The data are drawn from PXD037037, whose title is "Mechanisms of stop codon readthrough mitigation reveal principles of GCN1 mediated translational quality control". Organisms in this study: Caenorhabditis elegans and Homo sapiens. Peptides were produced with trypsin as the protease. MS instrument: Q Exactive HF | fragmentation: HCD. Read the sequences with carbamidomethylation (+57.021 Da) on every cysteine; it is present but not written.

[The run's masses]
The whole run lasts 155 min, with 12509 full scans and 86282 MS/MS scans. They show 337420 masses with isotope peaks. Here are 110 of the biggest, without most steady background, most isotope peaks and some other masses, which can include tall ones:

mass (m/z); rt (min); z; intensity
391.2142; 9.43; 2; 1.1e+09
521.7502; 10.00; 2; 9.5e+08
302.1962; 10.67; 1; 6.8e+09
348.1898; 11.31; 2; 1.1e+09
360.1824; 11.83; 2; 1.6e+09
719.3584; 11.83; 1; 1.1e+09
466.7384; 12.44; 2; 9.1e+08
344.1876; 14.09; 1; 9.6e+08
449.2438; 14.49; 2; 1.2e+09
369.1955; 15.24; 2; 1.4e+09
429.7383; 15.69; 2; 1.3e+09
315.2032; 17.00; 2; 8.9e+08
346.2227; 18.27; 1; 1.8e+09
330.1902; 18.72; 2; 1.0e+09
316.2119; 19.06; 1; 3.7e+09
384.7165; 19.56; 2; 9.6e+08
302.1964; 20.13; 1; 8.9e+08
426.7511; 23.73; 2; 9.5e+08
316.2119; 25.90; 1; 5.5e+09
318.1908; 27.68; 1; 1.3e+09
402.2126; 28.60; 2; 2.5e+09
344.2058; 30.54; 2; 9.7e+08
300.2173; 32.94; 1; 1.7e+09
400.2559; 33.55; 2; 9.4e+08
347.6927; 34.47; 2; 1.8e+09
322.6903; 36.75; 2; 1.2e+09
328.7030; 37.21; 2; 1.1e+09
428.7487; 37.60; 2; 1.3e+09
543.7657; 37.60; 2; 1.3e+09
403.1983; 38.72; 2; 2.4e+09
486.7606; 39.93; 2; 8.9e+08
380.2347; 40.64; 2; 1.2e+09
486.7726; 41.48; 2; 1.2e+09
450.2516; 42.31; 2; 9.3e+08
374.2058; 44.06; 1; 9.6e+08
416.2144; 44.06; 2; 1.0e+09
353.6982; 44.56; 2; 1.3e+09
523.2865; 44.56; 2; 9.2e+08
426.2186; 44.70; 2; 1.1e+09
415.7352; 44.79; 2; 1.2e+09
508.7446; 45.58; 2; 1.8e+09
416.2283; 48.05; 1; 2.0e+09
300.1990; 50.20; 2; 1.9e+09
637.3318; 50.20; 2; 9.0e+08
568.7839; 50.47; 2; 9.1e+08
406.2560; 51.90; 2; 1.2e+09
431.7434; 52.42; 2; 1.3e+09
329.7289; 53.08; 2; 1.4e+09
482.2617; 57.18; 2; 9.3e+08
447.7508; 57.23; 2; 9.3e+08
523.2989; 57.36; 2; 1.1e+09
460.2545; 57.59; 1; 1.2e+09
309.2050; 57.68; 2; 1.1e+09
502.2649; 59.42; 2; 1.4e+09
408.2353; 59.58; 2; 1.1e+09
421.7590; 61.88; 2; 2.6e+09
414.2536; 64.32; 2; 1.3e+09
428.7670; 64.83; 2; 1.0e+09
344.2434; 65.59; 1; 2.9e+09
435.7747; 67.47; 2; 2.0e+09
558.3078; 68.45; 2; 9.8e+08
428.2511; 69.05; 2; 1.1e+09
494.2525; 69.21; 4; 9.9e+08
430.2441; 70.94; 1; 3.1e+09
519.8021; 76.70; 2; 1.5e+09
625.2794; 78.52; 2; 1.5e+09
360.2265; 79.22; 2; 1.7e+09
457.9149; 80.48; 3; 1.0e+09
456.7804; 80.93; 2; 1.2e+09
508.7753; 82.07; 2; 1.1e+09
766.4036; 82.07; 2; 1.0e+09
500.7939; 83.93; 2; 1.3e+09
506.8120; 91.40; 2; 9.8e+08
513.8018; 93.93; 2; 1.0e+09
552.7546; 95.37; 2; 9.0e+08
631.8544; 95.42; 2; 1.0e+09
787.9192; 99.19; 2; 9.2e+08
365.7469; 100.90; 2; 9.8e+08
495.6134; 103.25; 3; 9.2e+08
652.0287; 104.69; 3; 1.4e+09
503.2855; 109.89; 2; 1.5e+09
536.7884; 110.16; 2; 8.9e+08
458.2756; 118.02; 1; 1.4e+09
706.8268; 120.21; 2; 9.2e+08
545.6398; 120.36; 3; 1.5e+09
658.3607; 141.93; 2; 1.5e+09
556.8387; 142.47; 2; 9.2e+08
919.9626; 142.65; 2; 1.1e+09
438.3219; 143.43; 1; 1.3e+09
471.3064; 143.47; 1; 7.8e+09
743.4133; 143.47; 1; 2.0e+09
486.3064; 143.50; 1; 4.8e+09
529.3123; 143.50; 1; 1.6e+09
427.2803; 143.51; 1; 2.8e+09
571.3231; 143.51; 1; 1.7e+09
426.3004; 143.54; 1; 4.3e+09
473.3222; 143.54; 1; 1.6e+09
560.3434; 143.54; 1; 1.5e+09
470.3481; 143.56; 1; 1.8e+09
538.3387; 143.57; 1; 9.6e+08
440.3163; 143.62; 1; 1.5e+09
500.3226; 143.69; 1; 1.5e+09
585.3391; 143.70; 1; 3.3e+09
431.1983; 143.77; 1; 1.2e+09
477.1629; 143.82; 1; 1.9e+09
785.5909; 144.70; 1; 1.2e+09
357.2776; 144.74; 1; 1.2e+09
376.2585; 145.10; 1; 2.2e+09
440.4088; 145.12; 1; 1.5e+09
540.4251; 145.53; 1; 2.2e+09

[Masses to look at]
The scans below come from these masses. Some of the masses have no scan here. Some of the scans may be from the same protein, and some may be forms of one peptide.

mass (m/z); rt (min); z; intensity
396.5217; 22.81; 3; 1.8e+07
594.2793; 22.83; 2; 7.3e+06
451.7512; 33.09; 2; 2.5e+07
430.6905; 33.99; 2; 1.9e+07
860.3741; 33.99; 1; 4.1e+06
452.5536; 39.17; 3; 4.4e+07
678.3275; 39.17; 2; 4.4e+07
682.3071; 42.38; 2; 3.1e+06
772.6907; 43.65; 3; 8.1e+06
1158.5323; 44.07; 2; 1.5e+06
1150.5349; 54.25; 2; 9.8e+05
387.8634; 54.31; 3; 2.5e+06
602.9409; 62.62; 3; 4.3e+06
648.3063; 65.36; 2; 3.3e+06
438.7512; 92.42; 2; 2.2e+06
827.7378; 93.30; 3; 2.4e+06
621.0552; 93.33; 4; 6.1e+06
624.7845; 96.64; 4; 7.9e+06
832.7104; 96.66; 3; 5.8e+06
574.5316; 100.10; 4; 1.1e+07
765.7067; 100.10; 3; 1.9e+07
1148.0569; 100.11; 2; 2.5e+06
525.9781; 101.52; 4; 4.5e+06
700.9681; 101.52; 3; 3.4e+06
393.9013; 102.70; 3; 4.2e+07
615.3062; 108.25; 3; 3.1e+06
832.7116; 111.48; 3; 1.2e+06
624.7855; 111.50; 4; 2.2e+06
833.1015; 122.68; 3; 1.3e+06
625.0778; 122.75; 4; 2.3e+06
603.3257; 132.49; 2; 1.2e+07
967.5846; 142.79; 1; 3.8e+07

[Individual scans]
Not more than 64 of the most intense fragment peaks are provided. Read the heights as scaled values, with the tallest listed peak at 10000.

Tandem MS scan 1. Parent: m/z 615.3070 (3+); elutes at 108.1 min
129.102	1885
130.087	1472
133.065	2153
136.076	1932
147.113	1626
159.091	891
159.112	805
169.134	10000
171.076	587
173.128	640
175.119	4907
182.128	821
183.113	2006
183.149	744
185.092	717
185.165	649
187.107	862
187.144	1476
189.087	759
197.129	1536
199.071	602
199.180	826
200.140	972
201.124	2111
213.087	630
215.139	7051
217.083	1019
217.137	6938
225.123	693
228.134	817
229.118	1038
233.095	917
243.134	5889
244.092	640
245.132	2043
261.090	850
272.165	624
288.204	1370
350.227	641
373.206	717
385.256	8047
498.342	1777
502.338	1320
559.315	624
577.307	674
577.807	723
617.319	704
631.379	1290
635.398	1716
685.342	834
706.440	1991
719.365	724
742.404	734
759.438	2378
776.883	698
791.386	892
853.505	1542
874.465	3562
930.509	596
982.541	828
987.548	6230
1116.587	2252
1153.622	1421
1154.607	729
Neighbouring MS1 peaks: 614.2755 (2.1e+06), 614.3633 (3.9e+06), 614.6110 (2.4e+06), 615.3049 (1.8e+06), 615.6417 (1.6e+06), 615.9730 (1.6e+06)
Peak assignments: y1 175.119; y2 288.204; y3 385.256; y4 498.342; y5 635.398; y6 706.440; y7 853.505; y8 982.541; y10 1153.622; y10^2 577.307; y12^2 685.342; b2 245.132; y14-H2O^2 791.386; a2 217.137; y10^2 iso1 577.807
Peptide call: LMETSEGNEFAHIPLR
Confidence: near certain

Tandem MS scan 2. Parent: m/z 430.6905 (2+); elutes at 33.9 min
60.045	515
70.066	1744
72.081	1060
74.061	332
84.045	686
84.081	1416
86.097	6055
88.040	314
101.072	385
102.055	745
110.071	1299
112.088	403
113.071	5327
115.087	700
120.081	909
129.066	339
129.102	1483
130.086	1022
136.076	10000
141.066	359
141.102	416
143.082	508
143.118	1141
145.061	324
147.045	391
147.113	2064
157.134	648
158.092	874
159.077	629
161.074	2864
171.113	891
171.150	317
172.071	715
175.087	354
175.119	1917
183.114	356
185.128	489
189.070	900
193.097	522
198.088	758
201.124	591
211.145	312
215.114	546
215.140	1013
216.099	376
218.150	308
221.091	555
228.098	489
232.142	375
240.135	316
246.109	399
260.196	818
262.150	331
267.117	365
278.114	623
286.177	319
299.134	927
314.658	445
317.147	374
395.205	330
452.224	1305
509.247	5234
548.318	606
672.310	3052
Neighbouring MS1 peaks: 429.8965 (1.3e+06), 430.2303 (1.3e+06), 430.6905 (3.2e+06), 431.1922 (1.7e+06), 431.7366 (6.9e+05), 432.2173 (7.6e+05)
Peak assignments: y1 175.119; y2 232.142; y3 395.205; y4 452.224; y5 509.247; y6 672.310; b2 189.070; y1-NH3 158.092; y2-NH3 215.114; a2 161.074; internal YGG 278.114; R-NH3 immonium 112.088; Y immonium 136.076
Peptide call: GMYGGYGR
Confidence: near certain

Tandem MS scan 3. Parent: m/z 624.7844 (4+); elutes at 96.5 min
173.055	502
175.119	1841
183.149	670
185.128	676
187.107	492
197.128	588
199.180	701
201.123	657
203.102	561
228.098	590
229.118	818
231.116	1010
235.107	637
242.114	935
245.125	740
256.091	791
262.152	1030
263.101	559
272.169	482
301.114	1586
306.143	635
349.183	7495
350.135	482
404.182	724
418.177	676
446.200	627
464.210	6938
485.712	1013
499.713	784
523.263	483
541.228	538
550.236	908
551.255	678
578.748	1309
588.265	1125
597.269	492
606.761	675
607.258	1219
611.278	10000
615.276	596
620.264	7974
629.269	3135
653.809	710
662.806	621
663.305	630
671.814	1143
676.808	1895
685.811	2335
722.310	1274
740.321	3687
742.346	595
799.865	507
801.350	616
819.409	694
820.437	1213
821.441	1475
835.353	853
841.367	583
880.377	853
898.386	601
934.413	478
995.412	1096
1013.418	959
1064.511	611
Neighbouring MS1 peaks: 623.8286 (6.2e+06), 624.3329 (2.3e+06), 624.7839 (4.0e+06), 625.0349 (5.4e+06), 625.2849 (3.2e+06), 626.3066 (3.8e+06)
Peak assignments: y1 175.119; y2 262.152; y3 349.183; y4 464.210; y5 611.278; y5^2 306.143; y6 740.321; y7 841.367; y8 898.386; y9 1013.418; b2 173.055; b3 301.114; b5 551.255; b7 835.353; b7^2 418.177; b8^2 499.713; b9^2 550.236; b10^2 578.748; b11^2 629.269; b12^2 685.811; b13^2 742.346; b14^2 799.865; y2-NH3 245.125; y4-H2O 446.200; y6-H2O 722.310; y8-H2O 880.377; y9-H2O 995.412; b9-H2O^2 541.228; b11-H2O^2 620.264; b12-H2O^2 676.808; b17-H2O^2 934.413; a5 523.263; internal LD-CO 201.123; internal LD 229.118; internal FD-CO 235.107; internal FD 263.101; internal FDS 350.135
Peptide call: GDQLHM[Oxidation]HYTGTLLDGTEFDSSR
Confidence: near certain

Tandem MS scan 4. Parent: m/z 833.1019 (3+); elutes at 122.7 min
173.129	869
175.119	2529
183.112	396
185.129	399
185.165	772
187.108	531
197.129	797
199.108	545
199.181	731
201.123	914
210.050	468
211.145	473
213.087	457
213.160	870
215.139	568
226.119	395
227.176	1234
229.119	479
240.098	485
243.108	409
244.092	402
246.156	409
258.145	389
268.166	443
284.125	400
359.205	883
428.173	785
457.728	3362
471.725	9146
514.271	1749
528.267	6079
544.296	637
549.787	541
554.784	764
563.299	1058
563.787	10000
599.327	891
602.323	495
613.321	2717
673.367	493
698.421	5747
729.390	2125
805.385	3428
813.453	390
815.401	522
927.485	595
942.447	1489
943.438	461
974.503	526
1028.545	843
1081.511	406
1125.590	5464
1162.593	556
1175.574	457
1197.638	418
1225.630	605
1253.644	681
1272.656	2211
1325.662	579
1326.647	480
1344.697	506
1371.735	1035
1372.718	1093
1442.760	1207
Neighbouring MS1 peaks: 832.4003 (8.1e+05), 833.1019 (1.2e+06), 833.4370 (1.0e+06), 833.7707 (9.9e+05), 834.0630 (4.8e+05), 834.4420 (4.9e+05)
Peak assignments: y1 175.119; y6 698.421; y7 813.453; y8 927.485; y9 1028.545; y10 1125.590; y10^2 563.299; y11 1272.656; y12 1371.735; y13 1442.760; b7 805.385; b8 942.447; b8^2 471.725; b9^2 528.267; b10^2 563.787; b11 1225.630; b11^2 613.321; b12 1372.718; b4-H2O 544.296; b10-H2O^2 554.784; a11 1197.638; internal LA 185.129; internal VL-CO 185.165; internal PV 197.129; internal PT 199.108; internal DP 213.087; internal VL 213.160; internal AGD 244.092
Peptide call: IRYEAGDHLAVFPTNDPVLVDR
Confidence: near certain

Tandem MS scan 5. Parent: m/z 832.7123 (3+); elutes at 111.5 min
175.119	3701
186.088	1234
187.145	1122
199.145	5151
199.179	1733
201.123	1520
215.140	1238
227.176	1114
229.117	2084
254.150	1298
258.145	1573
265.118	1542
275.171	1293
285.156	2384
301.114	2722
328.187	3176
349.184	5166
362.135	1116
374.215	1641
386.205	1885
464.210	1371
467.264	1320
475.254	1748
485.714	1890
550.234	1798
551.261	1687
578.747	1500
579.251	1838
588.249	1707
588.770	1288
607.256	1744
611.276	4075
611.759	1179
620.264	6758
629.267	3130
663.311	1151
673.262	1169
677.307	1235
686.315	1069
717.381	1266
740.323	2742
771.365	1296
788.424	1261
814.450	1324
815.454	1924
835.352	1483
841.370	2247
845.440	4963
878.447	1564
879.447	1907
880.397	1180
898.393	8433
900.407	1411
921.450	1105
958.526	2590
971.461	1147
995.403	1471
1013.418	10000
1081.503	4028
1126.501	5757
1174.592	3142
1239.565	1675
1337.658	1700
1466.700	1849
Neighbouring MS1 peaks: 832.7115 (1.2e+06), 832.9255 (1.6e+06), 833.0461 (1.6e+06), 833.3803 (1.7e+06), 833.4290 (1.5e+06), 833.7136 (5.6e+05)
Same neutral mass as scan 3, at another charge, but 15 min later. The peaks in common include scan 3's y1, y3, y4, y5, y6, y7, y8 and y9.
Peak assignments: y1 175.119; y3 349.184; y4 464.210; y5 611.276; y6 740.323; y7 841.370; y8 898.393; y9 1013.418; y10 1126.501; b3 301.114; b5 551.261; b7 835.352; b9^2 550.234; b10^2 578.747; b11^2 629.267; y9-H2O 995.403; b11-H2O^2 620.264; b12-NH3^2 677.307; internal TL-CO 187.145; internal LL-CO 199.179; internal LD-CO 201.123; internal TL 215.140; internal LL 227.176; internal LD 229.117; internal YT 265.118; b10^2 iso1 579.251
Peptide call: GDQLHM[Oxidation]HYTGTLLDGTEFDSSR
Confidence: near certain
Apparently also in the isolation window: VVEYSELGAELAEQK, 2+, precursor 832.92. Ions: b2 199.145; y2 275.171; b3 328.187; y4 475.254; y6 717.381; y8 845.440; y9 958.526; y11 1174.592; y12 1337.658; y13 1466.700

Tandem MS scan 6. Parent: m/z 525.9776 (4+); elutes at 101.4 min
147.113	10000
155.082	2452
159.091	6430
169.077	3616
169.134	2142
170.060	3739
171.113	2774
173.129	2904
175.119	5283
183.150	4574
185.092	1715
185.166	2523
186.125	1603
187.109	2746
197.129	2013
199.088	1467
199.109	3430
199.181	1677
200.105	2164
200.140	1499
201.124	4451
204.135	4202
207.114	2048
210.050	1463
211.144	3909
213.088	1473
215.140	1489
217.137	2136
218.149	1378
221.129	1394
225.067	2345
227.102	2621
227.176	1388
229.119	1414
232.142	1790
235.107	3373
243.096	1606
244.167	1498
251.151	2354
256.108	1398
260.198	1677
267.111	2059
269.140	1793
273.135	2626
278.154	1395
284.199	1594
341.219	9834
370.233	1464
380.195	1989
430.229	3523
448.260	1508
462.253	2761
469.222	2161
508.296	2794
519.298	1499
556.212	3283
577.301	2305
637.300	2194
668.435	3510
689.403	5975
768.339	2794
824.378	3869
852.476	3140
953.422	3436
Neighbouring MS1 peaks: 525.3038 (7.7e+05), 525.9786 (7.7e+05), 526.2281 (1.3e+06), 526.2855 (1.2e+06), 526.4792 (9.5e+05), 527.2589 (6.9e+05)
Peak assignments: y1 147.113; y3^2 187.109; y4 430.229; y5 577.301; a2 273.135; W immonium 159.091
Peptide call: NWDDM[Oxidation]AHVWDHTFGPEK
Confidence: very likely

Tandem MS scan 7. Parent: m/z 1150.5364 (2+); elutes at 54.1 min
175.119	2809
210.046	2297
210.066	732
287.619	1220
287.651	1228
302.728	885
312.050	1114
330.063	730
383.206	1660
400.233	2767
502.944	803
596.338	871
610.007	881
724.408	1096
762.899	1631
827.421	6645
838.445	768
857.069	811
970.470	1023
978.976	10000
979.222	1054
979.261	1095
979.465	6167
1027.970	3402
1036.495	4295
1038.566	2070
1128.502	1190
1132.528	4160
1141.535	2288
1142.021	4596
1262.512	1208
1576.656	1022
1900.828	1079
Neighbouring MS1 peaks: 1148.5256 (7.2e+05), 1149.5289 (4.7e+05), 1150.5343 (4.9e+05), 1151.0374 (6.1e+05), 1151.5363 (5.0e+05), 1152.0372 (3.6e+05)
Peak assignments: y1 175.119; y3 400.233; y6 724.408; y7 838.445; y9 1038.566; y13^2 762.899; y14^2 827.421; y17^2 978.976; y18^2 1036.495; b11 1262.512; b14 1576.656; b17 1900.828; y3-NH3 383.206; y17-NH3^2 970.470; y18-NH3^2 1027.970; p-H2O^2 1141.535; p-NH3^2 1142.021
Peptide call: MPDSTDEQSRDTVNPVQPQR
Confidence: very likely

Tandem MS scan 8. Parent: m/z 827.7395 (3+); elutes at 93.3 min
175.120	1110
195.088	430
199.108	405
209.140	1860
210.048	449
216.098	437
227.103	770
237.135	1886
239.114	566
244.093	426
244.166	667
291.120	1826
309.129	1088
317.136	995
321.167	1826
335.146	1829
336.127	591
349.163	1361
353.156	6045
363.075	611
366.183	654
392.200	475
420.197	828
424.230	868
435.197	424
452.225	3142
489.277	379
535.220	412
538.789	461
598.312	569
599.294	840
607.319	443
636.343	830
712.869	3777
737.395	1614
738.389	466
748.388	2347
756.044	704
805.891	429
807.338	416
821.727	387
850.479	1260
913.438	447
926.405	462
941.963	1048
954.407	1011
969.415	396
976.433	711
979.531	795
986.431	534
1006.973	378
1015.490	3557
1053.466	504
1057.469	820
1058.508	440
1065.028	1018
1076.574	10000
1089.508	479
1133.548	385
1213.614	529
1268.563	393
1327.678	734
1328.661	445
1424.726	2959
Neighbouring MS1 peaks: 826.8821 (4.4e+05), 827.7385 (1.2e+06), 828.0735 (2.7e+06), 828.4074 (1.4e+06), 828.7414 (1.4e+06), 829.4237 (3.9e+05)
Peak assignments: y1 175.120; y4 489.277; y5 636.343; y6 737.395; y7 850.479; y8 979.531; y9 1076.574; y9^2 538.789; y10^2 607.319; y12 1327.678; y13 1424.726; y13^2 712.869; y14^2 748.388; y15^2 805.891; y17^2 913.438; y18^2 941.963; y19^2 1015.490; y20^2 1065.028; y21^2 1133.548; b2 216.098; b3 353.156; b4 452.225; b5 599.294; b9 986.431; b10 1057.469; b13 1268.563; y10-H2O^2 598.312; y19-NH3^2 1006.973; b3-H2O 335.146; b3-NH3 336.127; b4-NH3 435.197; b9-NH3 969.415; a4 424.230; p-H2O^3 821.727; internal GH 195.088; internal PE-CO 199.108; internal HV-CO 209.140; internal PE 227.103; internal HV 237.135; internal TH 239.114; internal QD 244.093; internal PGGH 349.163
Peptide call: NTHVFGSQDAPGGHPEITFTNVR
Confidence: near certain

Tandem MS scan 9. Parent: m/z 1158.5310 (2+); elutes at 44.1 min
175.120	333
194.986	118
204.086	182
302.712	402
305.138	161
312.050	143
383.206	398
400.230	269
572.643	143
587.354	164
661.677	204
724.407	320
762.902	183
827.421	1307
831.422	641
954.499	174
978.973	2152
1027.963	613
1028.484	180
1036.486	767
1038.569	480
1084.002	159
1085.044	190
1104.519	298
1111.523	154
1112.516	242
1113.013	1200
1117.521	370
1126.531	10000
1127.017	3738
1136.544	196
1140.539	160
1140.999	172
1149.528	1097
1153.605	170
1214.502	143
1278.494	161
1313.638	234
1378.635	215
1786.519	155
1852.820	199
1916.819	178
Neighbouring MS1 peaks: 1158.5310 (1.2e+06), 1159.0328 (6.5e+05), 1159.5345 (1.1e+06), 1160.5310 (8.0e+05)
Compared with scan 7, the neutral mass is about 15.99 Da heavier. The peaks in common include scan 7's y1, y3, y6, y9, y13^2, y14^2, y17^2 and y18^2. Shifted by that mass: that scan's b11 to 1278.494, b17 to 1916.819.
Peak assignments: y1 175.120; y3 400.230; y6 724.407; y9 1038.569; y10 1153.605; y13^2 762.902; y14^2 827.421; y17^2 978.973; y18^2 1036.486; b11 1278.494; b17 1916.819; y3-NH3 383.206; y18-NH3^2 1027.963; b17-CH4SO 1852.820; p-CH4SO^2 1126.531; p-H2O^2 1149.528
Peptide call: M[Oxidation]PDSTDEQSRDTVNPVQPQR
Confidence: very likely

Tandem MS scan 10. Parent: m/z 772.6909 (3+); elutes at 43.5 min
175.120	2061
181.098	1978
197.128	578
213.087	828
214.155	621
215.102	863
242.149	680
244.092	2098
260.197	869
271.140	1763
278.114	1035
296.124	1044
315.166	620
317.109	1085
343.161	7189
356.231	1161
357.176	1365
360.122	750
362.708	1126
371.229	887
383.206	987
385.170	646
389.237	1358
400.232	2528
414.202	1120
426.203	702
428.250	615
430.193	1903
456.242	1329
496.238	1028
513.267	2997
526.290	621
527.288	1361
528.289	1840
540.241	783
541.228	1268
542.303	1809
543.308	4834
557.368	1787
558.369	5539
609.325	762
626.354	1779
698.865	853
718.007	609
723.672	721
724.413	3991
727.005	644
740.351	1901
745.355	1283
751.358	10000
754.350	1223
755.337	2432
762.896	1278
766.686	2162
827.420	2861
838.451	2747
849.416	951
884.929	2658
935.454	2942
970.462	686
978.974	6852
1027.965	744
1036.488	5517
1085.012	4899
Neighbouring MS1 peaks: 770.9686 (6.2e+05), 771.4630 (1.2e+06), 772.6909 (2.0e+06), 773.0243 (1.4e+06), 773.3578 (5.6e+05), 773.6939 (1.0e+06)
Same neutral mass as scan 9, in a different charge state. The peaks in common include scan 9's y1, y3, y6, y13^2, y14^2, y17^2 and y18^2.
Peak assignments: y1 175.120; y3 400.232; y4 528.289; y6 724.413; y6^2 362.708; y7 838.451; y12^2 698.865; y13^2 762.896; y14^2 827.420; y15^2 884.929; y16^2 935.454; y17^2 978.974; y18^2 1036.488; y19^2 1085.012; y19^3 723.672; b3 360.122; y3-NH3 383.206; y17-NH3^2 970.462; y18-NH3^2 1027.965; b2-CH4SO 181.098; b3-CH4SO 296.124; p-CH4SO^3 751.358; p-H2O^3 766.686; internal TVN 315.166; internal DTVN 430.193
Peptide call: M[Oxidation]PDSTDEQSRDTVNPVQPQR
Confidence: near certain

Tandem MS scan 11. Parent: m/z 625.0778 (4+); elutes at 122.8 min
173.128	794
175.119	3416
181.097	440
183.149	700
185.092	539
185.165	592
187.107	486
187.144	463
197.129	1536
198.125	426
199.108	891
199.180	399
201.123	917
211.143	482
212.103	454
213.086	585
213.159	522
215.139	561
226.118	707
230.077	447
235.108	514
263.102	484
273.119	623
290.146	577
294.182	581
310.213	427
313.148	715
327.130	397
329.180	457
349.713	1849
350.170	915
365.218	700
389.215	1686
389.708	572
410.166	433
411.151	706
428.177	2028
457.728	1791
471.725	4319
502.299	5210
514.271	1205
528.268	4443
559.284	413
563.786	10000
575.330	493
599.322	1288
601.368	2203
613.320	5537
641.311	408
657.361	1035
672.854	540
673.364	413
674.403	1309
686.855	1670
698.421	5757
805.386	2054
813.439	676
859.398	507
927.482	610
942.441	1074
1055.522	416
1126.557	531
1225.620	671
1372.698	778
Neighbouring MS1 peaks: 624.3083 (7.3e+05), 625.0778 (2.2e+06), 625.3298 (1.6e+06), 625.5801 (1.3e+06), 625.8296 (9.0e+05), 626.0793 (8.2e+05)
The same neutral mass as scan 4, in a different charge state and at about the same time. Recurring here: scan 4's b10^2, b11, b11^2, b12, y1, y6, y7 and y8.
Peak assignments: y1 175.119; y2 290.146; y3 389.215; y4 502.299; y5 601.368; y6 698.421; y6^2 349.713; y7 813.439; y8 927.482; b7 805.386; b8 942.441; b8^2 471.725; b9 1055.522; b9^2 528.268; b10 1126.557; b10^2 563.786; b11 1225.620; b11^2 613.320; b12 1372.698; b12^2 686.855; y2-NH3 273.119; internal PT-H2O 181.097; internal DP-CO 185.092; internal VL-CO 185.165; internal PV 197.129; internal PT 199.108; internal DP 213.086; internal VL 213.159; internal ND 230.077; internal PVL 310.213; internal PTN 313.148; internal NDP 327.130; internal PTND 428.177
Peptide call: IRYEAGDHLAVFPTNDPVLVDR
Confidence: near certain

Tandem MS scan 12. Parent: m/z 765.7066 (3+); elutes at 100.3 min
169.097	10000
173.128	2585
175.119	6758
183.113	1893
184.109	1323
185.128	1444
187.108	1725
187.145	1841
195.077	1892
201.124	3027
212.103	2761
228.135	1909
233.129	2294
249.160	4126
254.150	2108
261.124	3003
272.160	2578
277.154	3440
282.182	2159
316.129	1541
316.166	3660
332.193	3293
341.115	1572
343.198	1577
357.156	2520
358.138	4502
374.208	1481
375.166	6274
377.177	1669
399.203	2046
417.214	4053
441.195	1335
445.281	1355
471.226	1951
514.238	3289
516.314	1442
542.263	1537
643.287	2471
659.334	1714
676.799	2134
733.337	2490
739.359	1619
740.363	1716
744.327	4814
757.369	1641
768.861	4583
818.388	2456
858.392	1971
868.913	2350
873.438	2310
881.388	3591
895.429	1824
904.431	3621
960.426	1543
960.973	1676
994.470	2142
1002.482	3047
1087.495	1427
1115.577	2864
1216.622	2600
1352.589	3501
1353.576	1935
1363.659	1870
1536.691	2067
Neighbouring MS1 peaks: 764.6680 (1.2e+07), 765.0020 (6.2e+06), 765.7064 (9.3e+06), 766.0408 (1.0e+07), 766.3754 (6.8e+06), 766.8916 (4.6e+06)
Peak assignments: y1 175.119; y3 377.177; y4 514.238; y5 643.287; y6 744.327; y7 881.388; y7^2 441.195; y8 994.470; y11 1352.589; y11^2 676.799; y12^2 733.337; y13 1536.691; y13^2 768.861; y14^2 818.388; y15^2 868.913; y16^2 904.431; y17^2 960.973; b2 212.103; b3 375.166; y16-H2O^2 895.429; b2-NH3 195.077; b3-H2O 357.156; b3-NH3 358.138; b4-NH3 471.226; b5-NH3 542.263; a2 184.109; internal TV-CO 173.128; internal TV-H2O 183.113; internal LA 185.128; internal TV 201.124; internal IN 228.135; internal PY-CO 233.129; internal YL-CO 249.160; internal ATV-H2O 254.150; internal PY 261.124; internal ATV 272.160; internal YL 277.154; internal ATVA 343.198; internal PYL 374.208
Peptide call: NPYLATVAINDELHTEHSDR
Confidence: near certain

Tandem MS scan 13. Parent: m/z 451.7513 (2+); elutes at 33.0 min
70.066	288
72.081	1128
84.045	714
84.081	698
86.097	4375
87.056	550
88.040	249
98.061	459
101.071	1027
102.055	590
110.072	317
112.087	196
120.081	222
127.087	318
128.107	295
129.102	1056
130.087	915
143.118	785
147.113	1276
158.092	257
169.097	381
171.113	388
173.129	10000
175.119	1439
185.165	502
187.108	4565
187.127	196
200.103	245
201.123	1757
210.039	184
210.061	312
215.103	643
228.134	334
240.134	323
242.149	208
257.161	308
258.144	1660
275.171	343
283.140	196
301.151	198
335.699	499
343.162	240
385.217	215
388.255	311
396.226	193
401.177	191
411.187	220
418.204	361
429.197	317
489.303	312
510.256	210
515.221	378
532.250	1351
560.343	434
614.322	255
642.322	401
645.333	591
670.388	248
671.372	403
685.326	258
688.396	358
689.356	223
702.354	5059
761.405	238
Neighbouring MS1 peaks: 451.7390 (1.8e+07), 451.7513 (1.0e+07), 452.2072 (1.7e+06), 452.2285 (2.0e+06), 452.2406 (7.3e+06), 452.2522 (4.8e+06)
Peak assignments: y1 147.113; y2 275.171; y3 388.255; y4 489.303; y5 560.343; y6 688.396; b2 215.103; b3 343.162; y1-H2O 129.102; y1-NH3 130.087; y2-H2O 257.161; y2-NH3 258.144; y6-H2O 670.388; y6-NH3 671.372; y6-H2O^2 335.699; a1 88.040; a2 187.108; internal QAT-H2O 283.140; internal QAT 301.151; V immonium 72.081; Q-NH3 immonium 84.045; K-NH3 immonium 84.081; L/I immonium 86.097; Q immonium 101.071
Peptide call: DVQATLQK
Confidence: near certain

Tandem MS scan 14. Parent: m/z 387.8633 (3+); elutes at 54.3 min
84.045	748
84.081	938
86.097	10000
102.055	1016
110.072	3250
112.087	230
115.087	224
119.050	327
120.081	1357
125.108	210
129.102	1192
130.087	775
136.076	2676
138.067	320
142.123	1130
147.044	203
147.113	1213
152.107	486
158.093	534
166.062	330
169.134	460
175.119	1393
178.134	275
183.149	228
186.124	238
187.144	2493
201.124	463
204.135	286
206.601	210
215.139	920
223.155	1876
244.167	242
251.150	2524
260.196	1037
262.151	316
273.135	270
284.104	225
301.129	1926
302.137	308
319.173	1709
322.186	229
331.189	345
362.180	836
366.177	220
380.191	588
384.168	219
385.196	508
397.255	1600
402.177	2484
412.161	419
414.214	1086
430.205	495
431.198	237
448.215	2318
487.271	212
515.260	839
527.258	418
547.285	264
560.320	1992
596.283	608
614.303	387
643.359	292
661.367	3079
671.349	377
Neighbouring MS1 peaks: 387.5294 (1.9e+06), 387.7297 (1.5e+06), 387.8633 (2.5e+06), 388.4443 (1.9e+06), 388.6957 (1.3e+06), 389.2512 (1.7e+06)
Peak assignments: y1 175.119; y2 262.151; y3 319.173; y4 448.215; y5 547.285; b2 251.150; b3 380.191; b4 527.258; y1-NH3 158.093; y4-H2O 430.205; b3-H2O 362.180; b5-H2O 596.283; a2 223.155; E-H2O immonium 84.045; L/I immonium 86.097; E immonium 102.055; H immonium 110.072; R-NH3 immonium 112.087; F immonium 120.081
Peptide call: HIEFSVEGSR via the M+1 peak
Confidence: near certain

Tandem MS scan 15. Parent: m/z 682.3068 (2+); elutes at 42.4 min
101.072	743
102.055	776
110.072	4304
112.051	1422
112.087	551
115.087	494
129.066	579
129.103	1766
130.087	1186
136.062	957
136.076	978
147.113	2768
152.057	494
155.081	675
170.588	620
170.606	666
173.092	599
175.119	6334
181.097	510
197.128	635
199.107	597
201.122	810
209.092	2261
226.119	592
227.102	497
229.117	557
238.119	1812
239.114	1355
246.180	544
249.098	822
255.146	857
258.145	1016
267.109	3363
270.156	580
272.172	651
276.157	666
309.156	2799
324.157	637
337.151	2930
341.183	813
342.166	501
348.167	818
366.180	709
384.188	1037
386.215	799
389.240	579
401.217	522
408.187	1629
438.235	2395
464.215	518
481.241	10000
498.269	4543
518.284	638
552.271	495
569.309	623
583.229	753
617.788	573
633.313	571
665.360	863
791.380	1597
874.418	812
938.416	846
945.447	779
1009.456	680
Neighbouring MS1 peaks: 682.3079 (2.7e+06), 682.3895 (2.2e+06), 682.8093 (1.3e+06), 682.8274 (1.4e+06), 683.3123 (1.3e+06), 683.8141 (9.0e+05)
Peak assignments: y1 147.113; y2 276.157; y3 389.240; y4 518.284; y5 633.313; y7 791.380; y8 938.416; y9 1009.456; y12^2 617.788; b2 227.102; y1-H2O 129.103; y1-NH3 130.087; y2-H2O 258.145; y8-CH4SO 874.418; b2-H2O 209.092; b4-H2O 337.151; b5-H2O 408.187; a1 102.055; a2 199.107; internal PGA 226.119
Peptide call: EPGAAM[Oxidation]SADELEK
Confidence: near certain

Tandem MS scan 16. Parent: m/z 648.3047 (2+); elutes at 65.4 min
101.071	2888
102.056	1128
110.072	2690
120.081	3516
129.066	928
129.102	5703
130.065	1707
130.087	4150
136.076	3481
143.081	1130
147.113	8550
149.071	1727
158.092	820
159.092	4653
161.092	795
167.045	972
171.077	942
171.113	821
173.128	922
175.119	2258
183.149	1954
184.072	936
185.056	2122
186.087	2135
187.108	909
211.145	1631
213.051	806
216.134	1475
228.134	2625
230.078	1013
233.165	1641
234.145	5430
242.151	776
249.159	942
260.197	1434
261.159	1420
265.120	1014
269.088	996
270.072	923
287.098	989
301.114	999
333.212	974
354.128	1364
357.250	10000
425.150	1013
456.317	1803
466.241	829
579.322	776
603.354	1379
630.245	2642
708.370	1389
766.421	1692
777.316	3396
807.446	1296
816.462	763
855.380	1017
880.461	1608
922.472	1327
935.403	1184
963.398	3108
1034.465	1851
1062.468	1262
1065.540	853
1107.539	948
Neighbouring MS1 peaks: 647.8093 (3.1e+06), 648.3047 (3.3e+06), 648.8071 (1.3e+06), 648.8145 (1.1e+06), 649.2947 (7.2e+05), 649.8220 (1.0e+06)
Peak assignments: y1 147.113; y2 234.145; y3 333.212; b5 630.245; b6 777.316; b7 963.398; b8 1062.468; y1-H2O 129.102; y1-NH3 130.087; y2-H2O 216.134; a7 935.403; a8 1034.465; Q immonium 101.071; F immonium 120.081; W immonium 159.092
Peptide call: DRDQDFWVSK
Confidence: near certain

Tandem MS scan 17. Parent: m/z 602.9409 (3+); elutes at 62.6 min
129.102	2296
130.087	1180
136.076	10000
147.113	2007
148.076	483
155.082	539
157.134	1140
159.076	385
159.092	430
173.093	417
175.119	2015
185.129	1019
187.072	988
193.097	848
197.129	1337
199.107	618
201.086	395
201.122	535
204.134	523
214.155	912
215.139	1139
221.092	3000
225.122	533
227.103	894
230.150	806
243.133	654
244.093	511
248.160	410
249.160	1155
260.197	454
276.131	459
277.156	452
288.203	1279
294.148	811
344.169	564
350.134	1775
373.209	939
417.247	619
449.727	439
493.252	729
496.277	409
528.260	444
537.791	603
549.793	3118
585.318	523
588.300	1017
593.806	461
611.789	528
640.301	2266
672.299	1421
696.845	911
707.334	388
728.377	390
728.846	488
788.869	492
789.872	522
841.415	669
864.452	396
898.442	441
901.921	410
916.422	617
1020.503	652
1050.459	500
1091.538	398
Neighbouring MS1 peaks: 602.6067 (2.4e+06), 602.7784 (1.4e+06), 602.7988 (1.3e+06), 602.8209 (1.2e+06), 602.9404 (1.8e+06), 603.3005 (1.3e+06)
Peak assignments: y1 147.113; y2 294.148; y7 898.442; y7^2 449.727; y12^2 672.299; y13^2 728.846; b2 221.092; b3 350.134; y1-H2O 129.102; y1-NH3 130.087; y2-CH4SO 230.150; y12-CH4SO^2 640.301; y13-CH4SO^2 696.845; a2 193.097; internal GGE 244.093; Y immonium 136.076
Peptide call: YGELGGESDVRDAYM[Oxidation]K via the M+1 peak
Confidence: very likely

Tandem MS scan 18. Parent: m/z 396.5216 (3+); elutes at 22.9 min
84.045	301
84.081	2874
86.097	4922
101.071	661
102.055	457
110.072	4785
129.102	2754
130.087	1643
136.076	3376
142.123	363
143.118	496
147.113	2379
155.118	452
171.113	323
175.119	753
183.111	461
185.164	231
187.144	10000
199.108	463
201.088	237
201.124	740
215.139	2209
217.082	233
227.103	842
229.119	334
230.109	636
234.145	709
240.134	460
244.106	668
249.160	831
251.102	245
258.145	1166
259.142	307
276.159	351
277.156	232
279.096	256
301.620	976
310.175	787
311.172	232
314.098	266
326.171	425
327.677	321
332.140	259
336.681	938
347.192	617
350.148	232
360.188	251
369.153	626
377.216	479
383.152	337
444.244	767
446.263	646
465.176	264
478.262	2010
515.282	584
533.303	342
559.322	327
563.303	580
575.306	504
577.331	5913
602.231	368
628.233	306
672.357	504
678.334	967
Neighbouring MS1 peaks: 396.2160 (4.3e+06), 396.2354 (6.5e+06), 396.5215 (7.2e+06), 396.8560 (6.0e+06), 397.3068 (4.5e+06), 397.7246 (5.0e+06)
Peak assignments: y1 147.113; y2 310.175; b3 350.148; b4^2 244.106; b5 602.231; b5^2 301.620; b6^2 383.152; y1-H2O 129.102; y1-NH3 130.087; internal PDHD 465.176; internal PDHDY 628.233; K-NH3 immonium 84.081; L/I immonium 86.097; H immonium 110.072; Y immonium 136.076
Peptide call: HPDHDYIYK
Confidence: near certain

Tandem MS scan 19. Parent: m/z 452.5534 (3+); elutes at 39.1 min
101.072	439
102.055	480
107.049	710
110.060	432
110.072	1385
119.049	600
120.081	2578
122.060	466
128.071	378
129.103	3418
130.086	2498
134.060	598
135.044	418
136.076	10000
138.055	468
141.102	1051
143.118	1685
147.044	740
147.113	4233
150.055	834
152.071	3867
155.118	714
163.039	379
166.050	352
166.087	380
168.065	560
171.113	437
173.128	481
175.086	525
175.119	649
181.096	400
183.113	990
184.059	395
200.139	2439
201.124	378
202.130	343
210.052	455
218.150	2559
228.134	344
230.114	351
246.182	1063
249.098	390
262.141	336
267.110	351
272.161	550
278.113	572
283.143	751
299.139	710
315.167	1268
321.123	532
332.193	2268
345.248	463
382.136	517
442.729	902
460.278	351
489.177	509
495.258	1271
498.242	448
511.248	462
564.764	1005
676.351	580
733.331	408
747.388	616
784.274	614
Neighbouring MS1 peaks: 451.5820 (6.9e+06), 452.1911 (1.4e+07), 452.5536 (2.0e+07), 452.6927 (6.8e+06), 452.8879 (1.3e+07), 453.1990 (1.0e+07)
Peak assignments: y1 147.113; y2 246.182; y3 345.248; y3^2 173.128; y4 460.278; y6 676.351; y7 747.388; y8^2 442.729; y10^2 564.764; b2 228.134; y1-H2O 129.103; y1-NH3 130.086; y9-H2O^2 498.242; a2 200.139; a3 315.167; internal DEH 382.136; E immonium 102.055; H immonium 110.072
Peptide call: NIDEHASEDVVK
Confidence: near certain

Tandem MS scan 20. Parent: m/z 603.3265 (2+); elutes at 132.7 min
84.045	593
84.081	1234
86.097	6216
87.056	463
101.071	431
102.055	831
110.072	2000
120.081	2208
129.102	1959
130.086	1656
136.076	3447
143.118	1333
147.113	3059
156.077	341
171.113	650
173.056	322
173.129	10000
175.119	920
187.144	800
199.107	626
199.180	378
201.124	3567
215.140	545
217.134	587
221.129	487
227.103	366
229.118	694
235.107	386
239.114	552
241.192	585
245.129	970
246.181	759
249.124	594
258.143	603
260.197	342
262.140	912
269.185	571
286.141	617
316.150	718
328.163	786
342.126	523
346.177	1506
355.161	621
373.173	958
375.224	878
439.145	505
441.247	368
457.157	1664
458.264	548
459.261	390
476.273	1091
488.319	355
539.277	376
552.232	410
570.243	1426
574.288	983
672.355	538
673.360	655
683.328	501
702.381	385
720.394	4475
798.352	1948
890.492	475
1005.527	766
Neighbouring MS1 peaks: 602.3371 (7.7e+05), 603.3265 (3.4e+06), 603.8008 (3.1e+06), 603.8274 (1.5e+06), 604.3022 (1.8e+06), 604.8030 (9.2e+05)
Peak assignments: y1 147.113; y2 262.140; y3 375.224; y4 476.273; y6 720.394; y8 890.492; y9 1005.527; b2 201.124; b3 316.150; b4 373.173; y1-H2O 129.102; y1-NH3 130.086; y4-H2O 458.264; y6-H2O 702.381; b4-H2O 355.161; a2 173.129; internal GI-CO 143.118; internal GI 171.113; internal DG 173.056; internal TL-CO 187.144; internal TL 215.140; internal PF-CO 217.134; internal FT-CO 221.129; internal LD 229.118; internal PF 245.129; internal FT 249.124; internal LDG 286.141; internal PFT-H2O 328.163; internal PFT 346.177; internal IPFT 459.261; internal PFTLD 574.288; K-NH3 immonium 84.081; L/I immonium 86.097; F immonium 120.081
Peptide call: SLDGIPFTLDK
Confidence: near certain

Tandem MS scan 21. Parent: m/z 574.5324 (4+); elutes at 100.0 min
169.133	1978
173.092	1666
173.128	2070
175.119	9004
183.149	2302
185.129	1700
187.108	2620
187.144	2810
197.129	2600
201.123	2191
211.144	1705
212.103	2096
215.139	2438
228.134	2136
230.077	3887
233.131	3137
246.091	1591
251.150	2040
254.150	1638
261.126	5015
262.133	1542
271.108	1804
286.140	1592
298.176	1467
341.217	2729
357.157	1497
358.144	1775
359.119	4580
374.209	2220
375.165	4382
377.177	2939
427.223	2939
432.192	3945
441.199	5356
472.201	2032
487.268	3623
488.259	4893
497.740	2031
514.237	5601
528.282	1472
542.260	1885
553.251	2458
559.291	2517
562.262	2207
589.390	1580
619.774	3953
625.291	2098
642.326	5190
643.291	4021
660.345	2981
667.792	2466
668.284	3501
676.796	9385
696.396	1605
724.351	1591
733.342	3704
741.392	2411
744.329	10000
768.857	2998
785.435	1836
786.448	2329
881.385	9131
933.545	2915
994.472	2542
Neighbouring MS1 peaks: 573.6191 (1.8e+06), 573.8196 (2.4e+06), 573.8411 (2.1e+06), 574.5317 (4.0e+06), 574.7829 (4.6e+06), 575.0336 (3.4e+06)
The same neutral mass as scan 12, at another charge and at about the same time. Shared peaks include scan 12's y5, y6, y7, y7^2, y8, y11^2, y12^2 and y13^2.
Peak assignments: y1 175.119; y3 377.177; y4 514.237; y5 643.291; y6 744.329; y7 881.385; y7^2 441.199; y8 994.472; y8^2 497.740; y9^2 562.262; y10^2 619.774; y11^2 676.796; y12^2 733.342; y13^2 768.857; b2 212.103; b3 375.165; b4 488.259; b5 559.291; b6 660.345; y7-H2O^2 432.192; y9-H2O^2 553.251; y11-H2O^2 667.792; y11-NH3^2 668.284; b3-H2O 357.157; b3-NH3 358.144; b5-NH3 542.260; b6-H2O 642.326; b7-H2O 741.392; internal AT 173.092; internal TV-CO 173.128; internal LA 185.129; internal TV 201.123; internal IN 228.134; internal ND 230.077; internal PY-CO 233.131; internal LH 251.150; internal PY 261.126; internal NDE 359.119; internal PYL 374.209; internal INDE 472.201
Peptide call: NPYLATVAINDELHTEHSDR
Confidence: near certain

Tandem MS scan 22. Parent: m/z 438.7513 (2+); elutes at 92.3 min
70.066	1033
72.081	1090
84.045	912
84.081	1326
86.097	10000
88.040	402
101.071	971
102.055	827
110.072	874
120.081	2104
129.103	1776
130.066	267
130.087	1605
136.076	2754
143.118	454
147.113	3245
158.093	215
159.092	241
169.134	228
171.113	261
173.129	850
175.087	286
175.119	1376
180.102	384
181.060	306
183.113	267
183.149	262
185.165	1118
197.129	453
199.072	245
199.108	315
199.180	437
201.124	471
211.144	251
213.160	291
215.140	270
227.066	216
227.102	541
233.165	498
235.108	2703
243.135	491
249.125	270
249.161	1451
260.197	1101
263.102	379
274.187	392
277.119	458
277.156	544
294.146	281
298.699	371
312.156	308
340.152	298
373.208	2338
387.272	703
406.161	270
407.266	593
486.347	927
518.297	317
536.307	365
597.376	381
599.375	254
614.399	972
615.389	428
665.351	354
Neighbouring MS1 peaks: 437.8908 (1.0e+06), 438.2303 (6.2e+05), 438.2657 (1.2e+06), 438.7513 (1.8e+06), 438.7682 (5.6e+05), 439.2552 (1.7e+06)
Peak assignments: y1 175.119; y2 274.187; y3 387.272; y5 614.399; b2 263.102; y1-NH3 158.093; y5-NH3 597.376; a1 88.040; a2 235.108; V immonium 72.081; Q-NH3 immonium 84.045; L/I immonium 86.097; Q immonium 101.071; F immonium 120.081
Peptide call: DFQVLVR
Confidence: very likely

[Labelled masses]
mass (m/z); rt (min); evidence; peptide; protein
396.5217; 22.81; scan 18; HPDHDYIYK; emb-8
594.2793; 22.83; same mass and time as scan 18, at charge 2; HPDHDYIYK; emb-8
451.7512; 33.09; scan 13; DVQATLQK; emb-8
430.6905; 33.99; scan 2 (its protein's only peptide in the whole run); GMYGGYGR; nlp-28 (or a close relative) (rests on one peptide)
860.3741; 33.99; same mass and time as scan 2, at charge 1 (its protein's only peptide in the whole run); GMYGGYGR; nlp-28 (or a close relative) (rests on one peptide)
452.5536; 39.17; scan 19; NIDEHASEDVVK; rab-10
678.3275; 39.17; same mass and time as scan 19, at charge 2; NIDEHASEDVVK; rab-10
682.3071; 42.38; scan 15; EPGAAM[Oxidation]SADELEK; dcap-1
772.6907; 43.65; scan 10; M[Oxidation]PDSTDEQSRDTVNPVQPQR; rab-10
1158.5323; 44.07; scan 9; M[Oxidation]PDSTDEQSRDTVNPVQPQR; rab-10
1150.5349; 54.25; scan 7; MPDSTDEQSRDTVNPVQPQR; rab-10
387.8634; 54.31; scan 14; HIEFSVEGSR via the M+1 peak; emb-8
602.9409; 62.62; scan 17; YGELGGESDVRDAYM[Oxidation]K via the M+1 peak; ndub-10
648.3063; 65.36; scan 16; DRDQDFWVSK; arx-2
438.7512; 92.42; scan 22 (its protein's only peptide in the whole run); DFQVLVR; morc-1 (rests on one peptide)
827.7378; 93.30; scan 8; NTHVFGSQDAPGGHPEITFTNVR; acds-10
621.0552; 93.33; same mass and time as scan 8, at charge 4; NTHVFGSQDAPGGHPEITFTNVR; acds-10
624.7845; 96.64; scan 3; GDQLHM[Oxidation]HYTGTLLDGTEFDSSR; fkb-1
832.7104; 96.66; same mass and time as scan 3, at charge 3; GDQLHM[Oxidation]HYTGTLLDGTEFDSSR; fkb-1
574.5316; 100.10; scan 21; NPYLATVAINDELHTEHSDR; emb-8
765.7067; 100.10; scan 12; NPYLATVAINDELHTEHSDR; emb-8
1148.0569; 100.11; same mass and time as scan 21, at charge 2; NPYLATVAINDELHTEHSDR; emb-8
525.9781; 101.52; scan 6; NWDDM[Oxidation]AHVWDHTFGPEK; arx-2
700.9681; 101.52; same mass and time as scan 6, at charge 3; NWDDM[Oxidation]AHVWDHTFGPEK; arx-2
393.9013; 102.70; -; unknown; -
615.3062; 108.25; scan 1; LMETSEGNEFAHIPLR; atg-5
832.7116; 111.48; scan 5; GDQLHM[Oxidation]HYTGTLLDGTEFDSSR; fkb-1
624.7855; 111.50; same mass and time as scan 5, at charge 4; GDQLHM[Oxidation]HYTGTLLDGTEFDSSR; fkb-1
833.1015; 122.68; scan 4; IRYEAGDHLAVFPTNDPVLVDR; emb-8
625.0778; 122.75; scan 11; IRYEAGDHLAVFPTNDPVLVDR; emb-8
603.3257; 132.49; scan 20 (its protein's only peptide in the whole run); SLDGIPFTLDK; zyx-1 (rests on one peptide)
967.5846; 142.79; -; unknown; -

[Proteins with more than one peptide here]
- Scans 4, 11, 12, 13, 14, 18 and 21: 5 peptides of NADPH--cytochrome P450 reductase (emb-8, Q09590). These scans cover residues 271-290, 294-325, 553-561 and 623-630 of its 662 residues.
- Scans 6 and 16: 2 peptides of Actin-related protein 2 (arx-2, P53489). These scans cover residues 81-97 and 367-376 of its 395 residues.
- Scans 7, 9, 10 and 19: 2 peptides of Ras-related protein Rab-10 (rab-10, Q94148). These scans cover residues 106-117 and 174-193 of its 201 residues.